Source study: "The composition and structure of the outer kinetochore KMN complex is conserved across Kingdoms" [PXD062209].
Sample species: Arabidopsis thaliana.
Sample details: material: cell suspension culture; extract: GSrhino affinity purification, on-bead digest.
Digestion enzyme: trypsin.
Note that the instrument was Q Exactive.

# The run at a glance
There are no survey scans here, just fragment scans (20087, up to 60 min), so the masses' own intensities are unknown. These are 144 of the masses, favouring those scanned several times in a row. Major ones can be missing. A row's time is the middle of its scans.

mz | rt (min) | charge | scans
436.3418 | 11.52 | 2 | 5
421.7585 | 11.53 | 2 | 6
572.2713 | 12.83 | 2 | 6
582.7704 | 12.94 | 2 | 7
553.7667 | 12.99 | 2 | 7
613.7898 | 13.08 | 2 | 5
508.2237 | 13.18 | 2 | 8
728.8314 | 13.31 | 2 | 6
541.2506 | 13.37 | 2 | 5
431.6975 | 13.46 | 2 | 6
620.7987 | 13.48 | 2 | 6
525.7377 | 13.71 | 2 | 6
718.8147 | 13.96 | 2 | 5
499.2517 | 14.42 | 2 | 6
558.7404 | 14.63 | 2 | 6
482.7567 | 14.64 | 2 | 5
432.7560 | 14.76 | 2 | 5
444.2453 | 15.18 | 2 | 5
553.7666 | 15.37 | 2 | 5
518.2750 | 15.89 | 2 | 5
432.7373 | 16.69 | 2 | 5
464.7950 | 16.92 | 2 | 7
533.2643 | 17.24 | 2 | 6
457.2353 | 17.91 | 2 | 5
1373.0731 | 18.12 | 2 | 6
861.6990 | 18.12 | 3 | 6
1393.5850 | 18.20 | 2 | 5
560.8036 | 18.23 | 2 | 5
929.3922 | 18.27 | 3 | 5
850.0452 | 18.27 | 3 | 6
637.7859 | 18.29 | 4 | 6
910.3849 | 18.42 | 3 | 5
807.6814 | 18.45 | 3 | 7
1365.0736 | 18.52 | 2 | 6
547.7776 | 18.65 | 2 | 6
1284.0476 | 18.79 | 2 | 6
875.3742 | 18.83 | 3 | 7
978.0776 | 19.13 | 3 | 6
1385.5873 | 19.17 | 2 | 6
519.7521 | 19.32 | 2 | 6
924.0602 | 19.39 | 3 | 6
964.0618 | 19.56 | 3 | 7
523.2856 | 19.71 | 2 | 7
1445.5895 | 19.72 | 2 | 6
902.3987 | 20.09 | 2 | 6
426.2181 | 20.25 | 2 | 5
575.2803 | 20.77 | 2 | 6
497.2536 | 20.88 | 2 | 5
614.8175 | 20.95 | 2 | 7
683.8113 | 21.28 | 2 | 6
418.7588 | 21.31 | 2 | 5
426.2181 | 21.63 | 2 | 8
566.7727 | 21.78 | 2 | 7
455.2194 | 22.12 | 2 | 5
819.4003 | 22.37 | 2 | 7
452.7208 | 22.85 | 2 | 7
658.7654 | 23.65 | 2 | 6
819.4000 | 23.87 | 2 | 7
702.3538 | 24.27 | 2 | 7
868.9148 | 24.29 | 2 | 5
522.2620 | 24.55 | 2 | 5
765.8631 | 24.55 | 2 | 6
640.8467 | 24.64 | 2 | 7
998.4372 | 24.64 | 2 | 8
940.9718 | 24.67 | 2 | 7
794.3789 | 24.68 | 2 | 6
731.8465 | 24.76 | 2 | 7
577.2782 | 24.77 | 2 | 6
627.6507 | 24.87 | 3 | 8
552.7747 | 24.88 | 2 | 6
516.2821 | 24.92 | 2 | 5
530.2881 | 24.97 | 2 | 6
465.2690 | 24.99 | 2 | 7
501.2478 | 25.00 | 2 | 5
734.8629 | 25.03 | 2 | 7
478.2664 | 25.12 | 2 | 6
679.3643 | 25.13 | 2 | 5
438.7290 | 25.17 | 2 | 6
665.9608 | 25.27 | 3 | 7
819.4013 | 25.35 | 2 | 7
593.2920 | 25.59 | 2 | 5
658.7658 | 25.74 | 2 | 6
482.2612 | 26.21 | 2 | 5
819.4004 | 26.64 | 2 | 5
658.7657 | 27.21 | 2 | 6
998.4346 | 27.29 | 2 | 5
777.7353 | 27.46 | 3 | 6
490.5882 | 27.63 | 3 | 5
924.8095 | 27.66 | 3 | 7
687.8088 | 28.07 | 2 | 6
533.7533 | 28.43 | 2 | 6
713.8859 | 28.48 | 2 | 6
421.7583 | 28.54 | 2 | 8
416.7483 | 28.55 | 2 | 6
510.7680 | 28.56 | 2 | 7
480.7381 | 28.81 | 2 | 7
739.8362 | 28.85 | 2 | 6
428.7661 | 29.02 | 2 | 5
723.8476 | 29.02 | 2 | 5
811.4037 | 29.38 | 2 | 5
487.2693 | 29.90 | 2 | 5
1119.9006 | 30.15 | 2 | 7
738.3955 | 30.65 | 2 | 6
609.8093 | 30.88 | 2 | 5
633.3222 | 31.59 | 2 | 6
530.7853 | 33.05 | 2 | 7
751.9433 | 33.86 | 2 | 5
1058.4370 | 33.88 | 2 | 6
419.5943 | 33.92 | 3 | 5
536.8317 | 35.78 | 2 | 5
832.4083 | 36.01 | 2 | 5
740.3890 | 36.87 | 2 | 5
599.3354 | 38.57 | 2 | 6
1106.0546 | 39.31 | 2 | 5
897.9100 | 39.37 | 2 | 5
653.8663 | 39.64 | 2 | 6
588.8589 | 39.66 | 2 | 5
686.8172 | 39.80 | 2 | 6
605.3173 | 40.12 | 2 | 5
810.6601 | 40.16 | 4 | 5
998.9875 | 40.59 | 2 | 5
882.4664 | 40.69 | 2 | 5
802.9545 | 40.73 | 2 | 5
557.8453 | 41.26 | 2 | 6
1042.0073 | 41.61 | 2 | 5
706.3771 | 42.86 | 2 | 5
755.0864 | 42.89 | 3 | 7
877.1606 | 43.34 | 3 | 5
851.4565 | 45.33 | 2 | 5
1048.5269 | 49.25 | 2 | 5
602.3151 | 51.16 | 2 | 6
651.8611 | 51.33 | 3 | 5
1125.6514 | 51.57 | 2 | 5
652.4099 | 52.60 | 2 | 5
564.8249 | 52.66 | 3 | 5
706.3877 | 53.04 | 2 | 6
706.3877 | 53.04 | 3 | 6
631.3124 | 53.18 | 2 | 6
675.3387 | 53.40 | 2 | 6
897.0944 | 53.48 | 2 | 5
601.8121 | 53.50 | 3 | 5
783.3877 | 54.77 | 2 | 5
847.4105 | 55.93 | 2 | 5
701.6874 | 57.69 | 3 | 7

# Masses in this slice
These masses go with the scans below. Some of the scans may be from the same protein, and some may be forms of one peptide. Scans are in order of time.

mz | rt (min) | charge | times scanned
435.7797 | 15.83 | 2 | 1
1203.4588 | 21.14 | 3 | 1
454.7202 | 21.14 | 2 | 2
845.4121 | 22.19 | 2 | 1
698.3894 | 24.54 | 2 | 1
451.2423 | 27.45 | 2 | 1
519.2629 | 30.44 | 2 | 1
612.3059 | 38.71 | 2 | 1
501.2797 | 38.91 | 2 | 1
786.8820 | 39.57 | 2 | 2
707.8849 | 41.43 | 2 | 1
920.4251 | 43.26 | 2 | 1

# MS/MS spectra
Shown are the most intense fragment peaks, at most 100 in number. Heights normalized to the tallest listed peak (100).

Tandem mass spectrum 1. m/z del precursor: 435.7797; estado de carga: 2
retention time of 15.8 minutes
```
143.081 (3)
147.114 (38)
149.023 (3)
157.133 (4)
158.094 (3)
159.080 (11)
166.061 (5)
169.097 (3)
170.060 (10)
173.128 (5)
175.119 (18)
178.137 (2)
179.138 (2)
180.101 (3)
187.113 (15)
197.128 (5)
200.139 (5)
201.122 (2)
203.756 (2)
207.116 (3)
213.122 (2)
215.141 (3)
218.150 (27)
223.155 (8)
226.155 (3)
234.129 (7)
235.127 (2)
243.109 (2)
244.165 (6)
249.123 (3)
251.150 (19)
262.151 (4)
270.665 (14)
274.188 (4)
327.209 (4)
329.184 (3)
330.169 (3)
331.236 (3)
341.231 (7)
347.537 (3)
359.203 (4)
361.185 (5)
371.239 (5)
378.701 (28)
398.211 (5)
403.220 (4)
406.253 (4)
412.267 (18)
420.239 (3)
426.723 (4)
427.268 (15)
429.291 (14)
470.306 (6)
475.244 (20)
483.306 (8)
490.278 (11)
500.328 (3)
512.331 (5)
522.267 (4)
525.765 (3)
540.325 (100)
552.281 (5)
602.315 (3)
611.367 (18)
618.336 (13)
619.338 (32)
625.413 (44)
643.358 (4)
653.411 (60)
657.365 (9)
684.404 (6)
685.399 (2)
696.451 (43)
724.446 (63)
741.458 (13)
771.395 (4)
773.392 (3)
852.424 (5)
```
Best candidate: RLAAQLAK - 55%
Assignments: y1+ +K 147.114, y2+ +A 218.150, y3+ +L 331.236, b3+ +RLA 341.231, b4+ +A 412.267, b5+ +Q 540.325, b5++ 270.665, b6+ +L 653.411, b6++ 327.209, b7+ +A 724.446, y2-H2O+ 200.139, y2-NH3+ 201.122, b5-NH3++ 262.151, a5+ 512.331, a6+ 625.413, a7+ 696.451, p-NH3++ 427.268, internal AA 143.081

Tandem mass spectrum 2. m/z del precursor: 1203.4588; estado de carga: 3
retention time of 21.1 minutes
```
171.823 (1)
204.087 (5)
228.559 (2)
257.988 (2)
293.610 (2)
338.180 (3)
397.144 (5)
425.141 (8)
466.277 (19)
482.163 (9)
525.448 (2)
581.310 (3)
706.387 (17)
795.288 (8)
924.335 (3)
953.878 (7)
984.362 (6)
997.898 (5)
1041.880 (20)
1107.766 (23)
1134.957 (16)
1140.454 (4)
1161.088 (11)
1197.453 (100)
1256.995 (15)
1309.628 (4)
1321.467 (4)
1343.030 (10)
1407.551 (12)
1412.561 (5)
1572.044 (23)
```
Best candidate: GDDHGPTDEGDEDFQSHQDNGEEEEEEDYRK - 90%
Assignments: y3+ +YRK 466.277, y4+ +D 581.310, y11+ 1412.561, y15++ 953.878, y18++ +FQS 1134.957, y20++ +ED 1256.995, y22++ +GD 1343.030, y23++ +E 1407.551, y28+++ 1107.766, b4+ 425.141, b5+ +G 482.163, b8+ +PTD 795.288, b9+ +E 924.335, b18++ 984.362, b19++ +D 1041.880, b28++ 1572.044, a4+ 397.144, p-H2O+++ 1197.453

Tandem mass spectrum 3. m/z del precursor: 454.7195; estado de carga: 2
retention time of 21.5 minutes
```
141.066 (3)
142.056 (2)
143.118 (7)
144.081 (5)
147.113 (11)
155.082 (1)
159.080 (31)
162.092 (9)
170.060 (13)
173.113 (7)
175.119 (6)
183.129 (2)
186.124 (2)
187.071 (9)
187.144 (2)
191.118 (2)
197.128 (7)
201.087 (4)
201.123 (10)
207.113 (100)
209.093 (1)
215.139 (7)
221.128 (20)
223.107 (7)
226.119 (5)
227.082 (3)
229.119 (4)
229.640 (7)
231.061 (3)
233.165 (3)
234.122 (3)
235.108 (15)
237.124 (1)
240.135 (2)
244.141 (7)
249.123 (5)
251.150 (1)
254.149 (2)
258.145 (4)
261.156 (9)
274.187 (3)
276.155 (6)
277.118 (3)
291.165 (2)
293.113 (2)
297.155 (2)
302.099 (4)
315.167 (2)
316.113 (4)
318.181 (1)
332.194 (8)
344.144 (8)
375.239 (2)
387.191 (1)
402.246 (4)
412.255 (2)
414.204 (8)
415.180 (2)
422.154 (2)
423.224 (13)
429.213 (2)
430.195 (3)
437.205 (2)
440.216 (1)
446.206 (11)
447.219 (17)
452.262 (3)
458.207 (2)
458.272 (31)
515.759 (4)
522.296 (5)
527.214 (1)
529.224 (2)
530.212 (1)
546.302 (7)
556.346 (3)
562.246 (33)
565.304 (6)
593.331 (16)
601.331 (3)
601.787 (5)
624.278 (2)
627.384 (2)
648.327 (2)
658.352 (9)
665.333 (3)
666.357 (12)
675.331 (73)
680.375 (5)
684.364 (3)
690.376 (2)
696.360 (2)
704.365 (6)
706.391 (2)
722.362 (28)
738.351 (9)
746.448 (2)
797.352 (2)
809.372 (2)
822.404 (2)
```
Best candidate: DAEAVFEK - 90%
Assignments: y1+ +K 147.113, y2+ +E 276.155, y3+ +F 423.224, y4+ +V 522.296, y5+ +A 593.331, y6+ +E 722.362, b2+ +DA 187.071, b3+ +E 316.113, y2-H2O+ 258.145, y6-H2O+ 704.365, p-NH3++ 446.206
Another precursor seems to contribute: SFLDDANK (2+), giving b2+ 235.108, y2+ 261.156, y3+ 332.194, y4+ 447.219, y5+ 562.246, y6+ 675.331, y7+ 822.404

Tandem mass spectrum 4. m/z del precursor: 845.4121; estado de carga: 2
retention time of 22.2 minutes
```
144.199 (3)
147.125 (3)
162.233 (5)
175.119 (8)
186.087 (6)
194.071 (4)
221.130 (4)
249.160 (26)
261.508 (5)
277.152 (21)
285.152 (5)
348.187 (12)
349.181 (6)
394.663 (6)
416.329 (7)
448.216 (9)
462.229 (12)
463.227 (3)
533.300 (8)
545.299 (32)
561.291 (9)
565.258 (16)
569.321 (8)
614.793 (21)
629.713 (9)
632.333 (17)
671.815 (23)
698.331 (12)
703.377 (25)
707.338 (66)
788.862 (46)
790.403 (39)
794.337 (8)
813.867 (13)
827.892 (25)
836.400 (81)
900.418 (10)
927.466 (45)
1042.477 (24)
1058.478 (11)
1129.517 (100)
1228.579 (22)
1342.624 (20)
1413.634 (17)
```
Best candidate: IYANVSDHSASPVSSR - 99%
Assignments: y1+ +R 175.119, y3+ +SS 349.181, y5+ +PV 545.299, y6+ +S 632.333, y7+ +A 703.377, y8+ +S 790.403, y9+ +H 927.466, y10+ +D 1042.477, y11+ +S 1129.517, y11++ 565.258, y12+ +V 1228.579, y12++ 614.793, y13+ +N 1342.624, y13++ 671.815, y14+ +A 1413.634, y14++ 707.338, y15++ +Y 788.862, b2+ +IY 277.152, b3+ +A 348.187, b4+ +N 462.229, b5+ +V 561.291, b8+ +SDH 900.418, b10+ +SA 1058.478, y14-H2O++ 698.331, a2+ 249.160, p-H2O++ 836.400, internal AN 186.087, internal ANV 285.152, internal YANV 448.216

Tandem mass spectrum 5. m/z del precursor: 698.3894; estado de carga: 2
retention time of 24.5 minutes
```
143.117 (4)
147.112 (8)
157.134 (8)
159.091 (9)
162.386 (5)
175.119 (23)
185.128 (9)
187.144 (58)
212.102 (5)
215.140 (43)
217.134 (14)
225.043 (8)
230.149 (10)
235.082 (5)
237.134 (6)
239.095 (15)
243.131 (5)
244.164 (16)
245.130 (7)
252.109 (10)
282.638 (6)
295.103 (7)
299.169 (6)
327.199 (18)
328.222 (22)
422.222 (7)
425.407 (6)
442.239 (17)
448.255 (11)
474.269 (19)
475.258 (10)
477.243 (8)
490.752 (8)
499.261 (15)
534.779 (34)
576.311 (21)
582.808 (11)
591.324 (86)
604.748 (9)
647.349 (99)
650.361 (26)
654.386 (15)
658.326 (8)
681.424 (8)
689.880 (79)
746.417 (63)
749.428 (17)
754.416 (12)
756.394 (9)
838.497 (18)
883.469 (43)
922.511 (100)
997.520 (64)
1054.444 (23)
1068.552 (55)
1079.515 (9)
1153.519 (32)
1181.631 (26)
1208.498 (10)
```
Best candidate: TLLANHVATSNVR - 99%
Assignments: y1+ +R 175.119, y4+ +SNV 475.258, y5+ +T 576.311, y6+ +A 647.349, y7+ +V 746.417, y8+ +H 883.469, y8++ 442.239, y9+ +N 997.520, y9++ 499.261, y10+ +A 1068.552, y10++ 534.779, y11+ +L 1181.631, y11++ 591.324, b2+ +TL 215.140, b3+ +L 328.222, b6+ +ANH 650.361, b7+ +V 749.428, y9-NH3++ 490.752, y11-NH3++ 582.808, a2+ 187.144, p-NH3++ 689.880, internal LA-CO 157.134, internal LA 185.128, internal HV 237.134, internal NH 252.109, internal LAN 299.169

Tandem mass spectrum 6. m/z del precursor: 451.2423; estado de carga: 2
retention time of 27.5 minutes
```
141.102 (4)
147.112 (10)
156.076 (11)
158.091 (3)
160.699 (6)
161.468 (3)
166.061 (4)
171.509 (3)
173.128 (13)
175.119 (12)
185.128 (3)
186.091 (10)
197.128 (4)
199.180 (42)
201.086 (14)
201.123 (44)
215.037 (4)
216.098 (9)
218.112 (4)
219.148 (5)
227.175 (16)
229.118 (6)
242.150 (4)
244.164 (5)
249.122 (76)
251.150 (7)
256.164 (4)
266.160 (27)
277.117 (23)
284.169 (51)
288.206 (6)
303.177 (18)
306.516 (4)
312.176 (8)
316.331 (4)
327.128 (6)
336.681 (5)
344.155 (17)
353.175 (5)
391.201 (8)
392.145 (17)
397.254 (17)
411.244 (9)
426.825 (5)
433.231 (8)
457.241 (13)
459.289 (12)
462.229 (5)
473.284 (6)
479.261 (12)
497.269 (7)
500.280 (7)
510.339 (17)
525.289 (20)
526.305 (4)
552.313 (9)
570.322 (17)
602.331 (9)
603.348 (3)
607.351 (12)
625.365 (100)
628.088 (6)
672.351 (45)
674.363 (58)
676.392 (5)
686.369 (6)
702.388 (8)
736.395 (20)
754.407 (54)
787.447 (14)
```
Best candidate: FEDLLHK - 99%
Assignments: y1+ +K 147.112, y2+ +H 284.169, y3+ +L 397.254, y4+ +L 510.339, y5+ +D 625.365, y6+ +E 754.407, b2+ +FE 277.117, b3+ +D 392.145, y2-H2O+ 266.160, y5-H2O+ 607.351, y6-H2O+ 736.395, a2+ 249.122, internal DLLH 479.261

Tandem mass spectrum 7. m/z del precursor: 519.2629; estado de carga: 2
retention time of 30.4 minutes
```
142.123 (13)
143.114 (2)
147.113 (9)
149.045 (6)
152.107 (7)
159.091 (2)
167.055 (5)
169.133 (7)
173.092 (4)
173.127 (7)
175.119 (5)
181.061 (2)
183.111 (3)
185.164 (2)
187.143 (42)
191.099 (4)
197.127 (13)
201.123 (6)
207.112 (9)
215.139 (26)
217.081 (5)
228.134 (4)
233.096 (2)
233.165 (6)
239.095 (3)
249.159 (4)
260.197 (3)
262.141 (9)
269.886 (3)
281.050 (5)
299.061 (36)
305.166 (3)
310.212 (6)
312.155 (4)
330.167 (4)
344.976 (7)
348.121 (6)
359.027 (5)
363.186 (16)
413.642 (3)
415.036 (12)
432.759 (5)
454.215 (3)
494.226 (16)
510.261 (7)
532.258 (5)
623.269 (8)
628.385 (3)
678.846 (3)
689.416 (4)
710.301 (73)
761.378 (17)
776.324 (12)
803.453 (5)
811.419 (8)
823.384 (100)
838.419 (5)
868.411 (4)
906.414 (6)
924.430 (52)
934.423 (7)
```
Best candidate: LTLSEMTDK - 99%
Assignments: y1+ +K 147.113, y2+ +D 262.141, y3+ +T 363.186, y4+ +M 494.226, y5+ +E 623.269, y6+ +S 710.301, y7+ +L 823.384, y8+ +T 924.430, b2+ +LT 215.139, y8-H2O+ 906.414, b2-H2O+ 197.127, b3-H2O+ 310.212, a2+ 187.143, p-H2O++ 510.261, internal LS-CO 173.127, internal LS-H2O 183.111, internal LS 201.123, internal SE 217.081, internal MT 233.096, internal LSE-H2O 312.155, internal LSE 330.167, internal SEM 348.121

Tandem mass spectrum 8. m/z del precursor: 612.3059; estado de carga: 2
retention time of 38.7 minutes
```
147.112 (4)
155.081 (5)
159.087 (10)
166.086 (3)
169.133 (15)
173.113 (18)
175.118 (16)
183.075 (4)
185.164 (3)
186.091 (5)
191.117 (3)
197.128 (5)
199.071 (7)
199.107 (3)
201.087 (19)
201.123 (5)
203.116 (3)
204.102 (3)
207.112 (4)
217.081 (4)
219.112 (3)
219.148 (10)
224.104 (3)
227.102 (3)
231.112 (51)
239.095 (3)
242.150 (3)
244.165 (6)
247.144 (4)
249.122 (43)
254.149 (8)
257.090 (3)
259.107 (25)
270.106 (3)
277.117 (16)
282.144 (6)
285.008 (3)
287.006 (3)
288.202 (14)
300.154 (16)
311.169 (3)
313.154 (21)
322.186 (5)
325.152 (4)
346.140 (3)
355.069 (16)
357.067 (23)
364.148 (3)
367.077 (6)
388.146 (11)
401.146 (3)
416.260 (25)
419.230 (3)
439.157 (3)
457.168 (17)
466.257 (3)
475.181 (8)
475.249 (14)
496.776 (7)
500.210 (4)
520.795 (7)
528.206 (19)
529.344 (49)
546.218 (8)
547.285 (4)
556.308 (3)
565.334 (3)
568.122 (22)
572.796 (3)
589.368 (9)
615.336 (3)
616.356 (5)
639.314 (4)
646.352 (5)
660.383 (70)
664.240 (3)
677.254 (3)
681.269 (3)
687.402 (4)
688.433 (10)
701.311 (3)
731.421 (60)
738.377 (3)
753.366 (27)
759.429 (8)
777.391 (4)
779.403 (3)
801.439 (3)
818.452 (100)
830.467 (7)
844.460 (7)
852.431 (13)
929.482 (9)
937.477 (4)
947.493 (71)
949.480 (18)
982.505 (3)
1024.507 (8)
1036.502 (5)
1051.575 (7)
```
Best candidate: EFESAMLQLR - 99%
Assignments: y1+ +R 175.118, y2+ +L 288.202, y3+ +Q 416.260, y4+ +L 529.344, y5+ +M 660.383, y6+ +A 731.421, y7+ +S 818.452, y8+ +E 947.493, b2+ +EF 277.117, y5-NH3++ 322.186, y8-H2O+ 929.482, b2-H2O+ 259.107, b3-H2O+ 388.146, b4-H2O+ 475.181, b5-H2O+ 546.218, b6-H2O+ 677.254, a2+ 249.122, internal ES-H2O 199.071, internal ES 217.081, internal LQ 242.150, internal FES-H2O 346.140, internal FES 364.148

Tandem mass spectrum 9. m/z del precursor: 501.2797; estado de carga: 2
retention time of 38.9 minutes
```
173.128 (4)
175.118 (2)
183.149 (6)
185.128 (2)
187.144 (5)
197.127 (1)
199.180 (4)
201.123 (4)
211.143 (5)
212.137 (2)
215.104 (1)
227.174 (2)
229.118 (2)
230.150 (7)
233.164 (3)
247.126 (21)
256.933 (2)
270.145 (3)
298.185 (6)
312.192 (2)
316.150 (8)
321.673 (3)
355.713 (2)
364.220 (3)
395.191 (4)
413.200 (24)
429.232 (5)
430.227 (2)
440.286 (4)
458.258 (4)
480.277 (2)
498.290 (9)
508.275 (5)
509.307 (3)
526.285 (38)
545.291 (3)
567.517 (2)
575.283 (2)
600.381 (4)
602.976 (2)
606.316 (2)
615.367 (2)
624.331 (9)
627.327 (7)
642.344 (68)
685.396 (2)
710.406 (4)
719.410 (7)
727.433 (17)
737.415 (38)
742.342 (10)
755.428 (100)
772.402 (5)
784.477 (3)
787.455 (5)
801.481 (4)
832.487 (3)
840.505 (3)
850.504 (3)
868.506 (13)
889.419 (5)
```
Best candidate: KTPLSDLLD - 95%
Assignments: y2+ +LD 247.126, y7+ 772.402, b2+ +KT 230.150, b4+ +PL 440.286, b6+ +SD 642.344, b6++ 321.673, b7+ +L 755.428, b8+ +L 868.506, y2-H2O+ 229.118, b2-H2O+ 212.137, b5-H2O+ 509.307, b6-H2O+ 624.331, b7-H2O+ 737.415, b8-H2O+ 850.504, a7+ 727.433, internal LS-CO 173.128, internal PL-CO 183.149, internal LL-CO 199.180, internal LS 201.123, internal PL 211.143, internal LL 227.174, internal TPL 312.192, internal LSD 316.150, internal PLSD 413.200, internal LSDL 429.232, internal PLSDL 526.285

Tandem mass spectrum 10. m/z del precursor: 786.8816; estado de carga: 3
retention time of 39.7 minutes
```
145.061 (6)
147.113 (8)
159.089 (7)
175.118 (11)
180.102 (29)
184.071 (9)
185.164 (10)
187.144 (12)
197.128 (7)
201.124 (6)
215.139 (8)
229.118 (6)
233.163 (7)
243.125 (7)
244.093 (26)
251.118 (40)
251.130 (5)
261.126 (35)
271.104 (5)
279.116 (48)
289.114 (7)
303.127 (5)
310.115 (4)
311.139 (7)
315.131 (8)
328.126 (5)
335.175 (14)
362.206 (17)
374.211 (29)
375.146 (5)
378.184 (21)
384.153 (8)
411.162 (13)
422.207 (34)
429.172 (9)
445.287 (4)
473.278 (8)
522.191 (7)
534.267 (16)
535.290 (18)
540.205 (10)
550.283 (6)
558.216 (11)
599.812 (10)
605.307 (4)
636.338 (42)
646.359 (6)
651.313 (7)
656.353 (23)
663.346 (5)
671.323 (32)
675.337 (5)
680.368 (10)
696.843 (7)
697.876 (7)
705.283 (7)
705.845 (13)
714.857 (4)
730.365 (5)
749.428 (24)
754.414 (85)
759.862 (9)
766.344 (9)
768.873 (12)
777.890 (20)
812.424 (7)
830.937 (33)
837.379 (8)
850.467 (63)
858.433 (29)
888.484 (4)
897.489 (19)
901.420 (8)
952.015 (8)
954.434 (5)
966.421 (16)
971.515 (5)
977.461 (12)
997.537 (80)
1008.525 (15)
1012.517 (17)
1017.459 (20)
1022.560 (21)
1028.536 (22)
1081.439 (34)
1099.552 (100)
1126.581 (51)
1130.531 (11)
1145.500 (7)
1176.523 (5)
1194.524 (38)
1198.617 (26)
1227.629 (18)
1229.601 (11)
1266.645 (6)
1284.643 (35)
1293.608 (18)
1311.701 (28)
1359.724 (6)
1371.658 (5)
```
Best candidate: no reliable match
Some peaks fit a peptide that may have been co-isolated: TIFIAGLPDDVKER (2+), giving y1+ 175.118, b2+ 215.139, b3+ 362.206, y7+ 858.433, y8+ 971.515, y9+ 1028.536, y12+ 1359.724

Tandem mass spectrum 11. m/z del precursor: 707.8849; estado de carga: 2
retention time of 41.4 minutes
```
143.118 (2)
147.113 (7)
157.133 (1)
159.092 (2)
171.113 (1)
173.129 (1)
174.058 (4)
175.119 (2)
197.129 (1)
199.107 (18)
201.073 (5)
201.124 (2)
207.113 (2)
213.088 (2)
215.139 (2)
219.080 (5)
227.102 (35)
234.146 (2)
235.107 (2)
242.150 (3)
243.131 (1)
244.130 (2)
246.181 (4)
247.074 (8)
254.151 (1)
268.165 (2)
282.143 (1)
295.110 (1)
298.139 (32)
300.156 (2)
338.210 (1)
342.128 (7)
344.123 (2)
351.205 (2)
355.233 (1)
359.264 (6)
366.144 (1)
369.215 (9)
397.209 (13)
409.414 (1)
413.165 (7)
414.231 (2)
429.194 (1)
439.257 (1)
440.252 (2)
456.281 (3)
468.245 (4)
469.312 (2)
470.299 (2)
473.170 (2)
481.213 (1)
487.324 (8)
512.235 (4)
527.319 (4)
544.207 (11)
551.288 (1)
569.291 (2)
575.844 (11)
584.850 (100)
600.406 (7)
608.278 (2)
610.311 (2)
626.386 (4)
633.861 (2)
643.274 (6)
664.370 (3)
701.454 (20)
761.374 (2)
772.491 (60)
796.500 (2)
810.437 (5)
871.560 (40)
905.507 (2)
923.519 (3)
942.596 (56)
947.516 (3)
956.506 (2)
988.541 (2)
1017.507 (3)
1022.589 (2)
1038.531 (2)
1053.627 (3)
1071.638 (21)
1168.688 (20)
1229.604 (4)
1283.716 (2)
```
Best candidate: MDPEAVATLQLVK - 99%
Assignments: y1+ +K 147.113, y2+ +V 246.181, y3+ +L 359.264, y4+ +Q 487.324, y5+ +L 600.406, y6+ +T 701.454, y7+ +A 772.491, y8+ +V 871.560, y9+ +A 942.596, y10+ +E 1071.638, y11+ +P 1168.688, y11++ 584.850, y12+ +D 1283.716, b2+ +MD 247.074, b3+ +P 344.123, b4+ +E 473.170, b5+ +A 544.207, b6+ +V 643.274, y4-H2O+ 469.312, y4-NH3+ 470.299, y10-H2O+ 1053.627, y10-H2O++ 527.319, y11-H2O++ 575.844, a2+ 219.080, internal AV-CO 143.118, internal AV 171.113, internal TL-H2O 197.129, internal PE-CO 199.107, internal DP 213.088, internal TL 215.139, internal PE 227.102, internal LQ 242.150, internal EAV-H2O 282.143, internal PEA 298.139, internal EAV 300.156, internal DPE 342.128, internal LQL 355.233, internal PEAV 397.209, internal DPEA 413.165, internal ATLQ 414.231, internal TLQL 456.281, internal PEAVA 468.245, internal PEAVAT 569.291

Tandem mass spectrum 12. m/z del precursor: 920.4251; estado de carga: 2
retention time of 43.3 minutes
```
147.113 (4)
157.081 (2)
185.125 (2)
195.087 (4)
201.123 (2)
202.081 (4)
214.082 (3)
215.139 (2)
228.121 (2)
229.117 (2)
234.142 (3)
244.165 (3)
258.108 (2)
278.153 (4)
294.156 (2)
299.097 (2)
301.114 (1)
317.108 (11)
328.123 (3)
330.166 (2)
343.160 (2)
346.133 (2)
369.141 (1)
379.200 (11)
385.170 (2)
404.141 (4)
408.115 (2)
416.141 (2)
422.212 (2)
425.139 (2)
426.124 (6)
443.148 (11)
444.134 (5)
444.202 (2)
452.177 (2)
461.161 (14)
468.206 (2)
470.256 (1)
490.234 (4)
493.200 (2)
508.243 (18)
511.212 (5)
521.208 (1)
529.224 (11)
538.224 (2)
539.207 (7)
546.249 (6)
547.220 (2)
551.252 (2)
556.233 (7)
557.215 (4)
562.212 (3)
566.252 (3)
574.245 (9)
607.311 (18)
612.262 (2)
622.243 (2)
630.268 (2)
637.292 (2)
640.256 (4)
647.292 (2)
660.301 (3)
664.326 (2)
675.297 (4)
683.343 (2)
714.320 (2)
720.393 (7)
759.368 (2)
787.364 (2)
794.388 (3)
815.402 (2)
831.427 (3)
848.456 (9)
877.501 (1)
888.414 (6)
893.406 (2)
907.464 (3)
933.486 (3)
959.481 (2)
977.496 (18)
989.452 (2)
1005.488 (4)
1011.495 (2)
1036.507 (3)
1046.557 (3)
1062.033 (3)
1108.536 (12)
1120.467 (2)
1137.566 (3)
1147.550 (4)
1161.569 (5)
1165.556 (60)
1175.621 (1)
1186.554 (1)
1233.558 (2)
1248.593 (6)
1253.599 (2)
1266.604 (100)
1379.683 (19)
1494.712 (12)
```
Best candidate: GSSNDITGMEQIVETMK - 99%
Assignments: y1+ +K 147.113, y2+ +M 278.153, y3+ +T 379.200, y4+ +E 508.243, y5+ +V 607.311, y6+ +I 720.393, y7+ +Q 848.456, y8+ +E 977.496, y9+ +M 1108.536, y10+ +G 1165.556, y11+ +T 1266.604, y12+ +I 1379.683, y13+ +D 1494.712, b4+ 346.133, b5+ +D 461.161, b6+ +I 574.245, b7+ +T 675.297, b11+ 1120.467, y4-H2O+ 490.234, y7-NH3+ 831.427, y8-H2O+ 959.481, y10-H2O+ 1147.550, y11-H2O+ 1248.593, b3-H2O+ 214.082, b4-H2O+ 328.123, b5-H2O+ 443.148, b5-NH3+ 444.134, b6-H2O+ 556.233, b6-NH3+ 557.215, a6+ 546.249, internal DI-CO 201.123, internal SN 202.081, internal IT 215.139, internal DI 229.117, internal EQ 258.108, internal SND-H2O 299.097, internal SND 317.108, internal DIT 330.166, internal NDI 343.160, internal SSND 404.141

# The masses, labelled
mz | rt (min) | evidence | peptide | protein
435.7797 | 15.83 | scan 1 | RLAAQLAK (uncertain) | At1g15480, if the peptide is right
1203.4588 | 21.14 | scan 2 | GDDHGPTDEGDEDFQSHQDNGEEEEEEDYRK | GBPL3
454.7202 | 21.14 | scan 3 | DAEAVFEK | At1g15480
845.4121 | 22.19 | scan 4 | IYANVSDHSASPVSSR | At4g36680
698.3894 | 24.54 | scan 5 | TLLANHVATSNVR | At1g15480
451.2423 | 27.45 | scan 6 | FEDLLHK | GBPL3
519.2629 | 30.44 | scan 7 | LTLSEMTDK | GBPL3
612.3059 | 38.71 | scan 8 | EFESAMLQLR | At1g15480
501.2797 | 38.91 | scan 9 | KTPLSDLLD | At1g15480
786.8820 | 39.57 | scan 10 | no label | -
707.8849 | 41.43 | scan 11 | MDPEAVATLQLVK | GBPL3
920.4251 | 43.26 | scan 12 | GSSNDITGMEQIVETMK | At1g15480

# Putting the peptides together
- Scans 2, 6, 7 and 11: 4 peptides of Guanylate-binding family protein (GBPL3, F4KG14). These scans cover residues 55-67, 409-415, 740-748 and 993-1023 of its 1082 residues.
- Scans 3, 5, 8, 9 and 12: 5 peptides of Pentatricopeptide repeat-containing protein At1g15480, mitochondrial (At1g15480, Q9XI21). These scans cover residues 160-169, 232-244, 307-323, 416-423 and 586-594 of its 594 residues. Scan 1 may belong here too.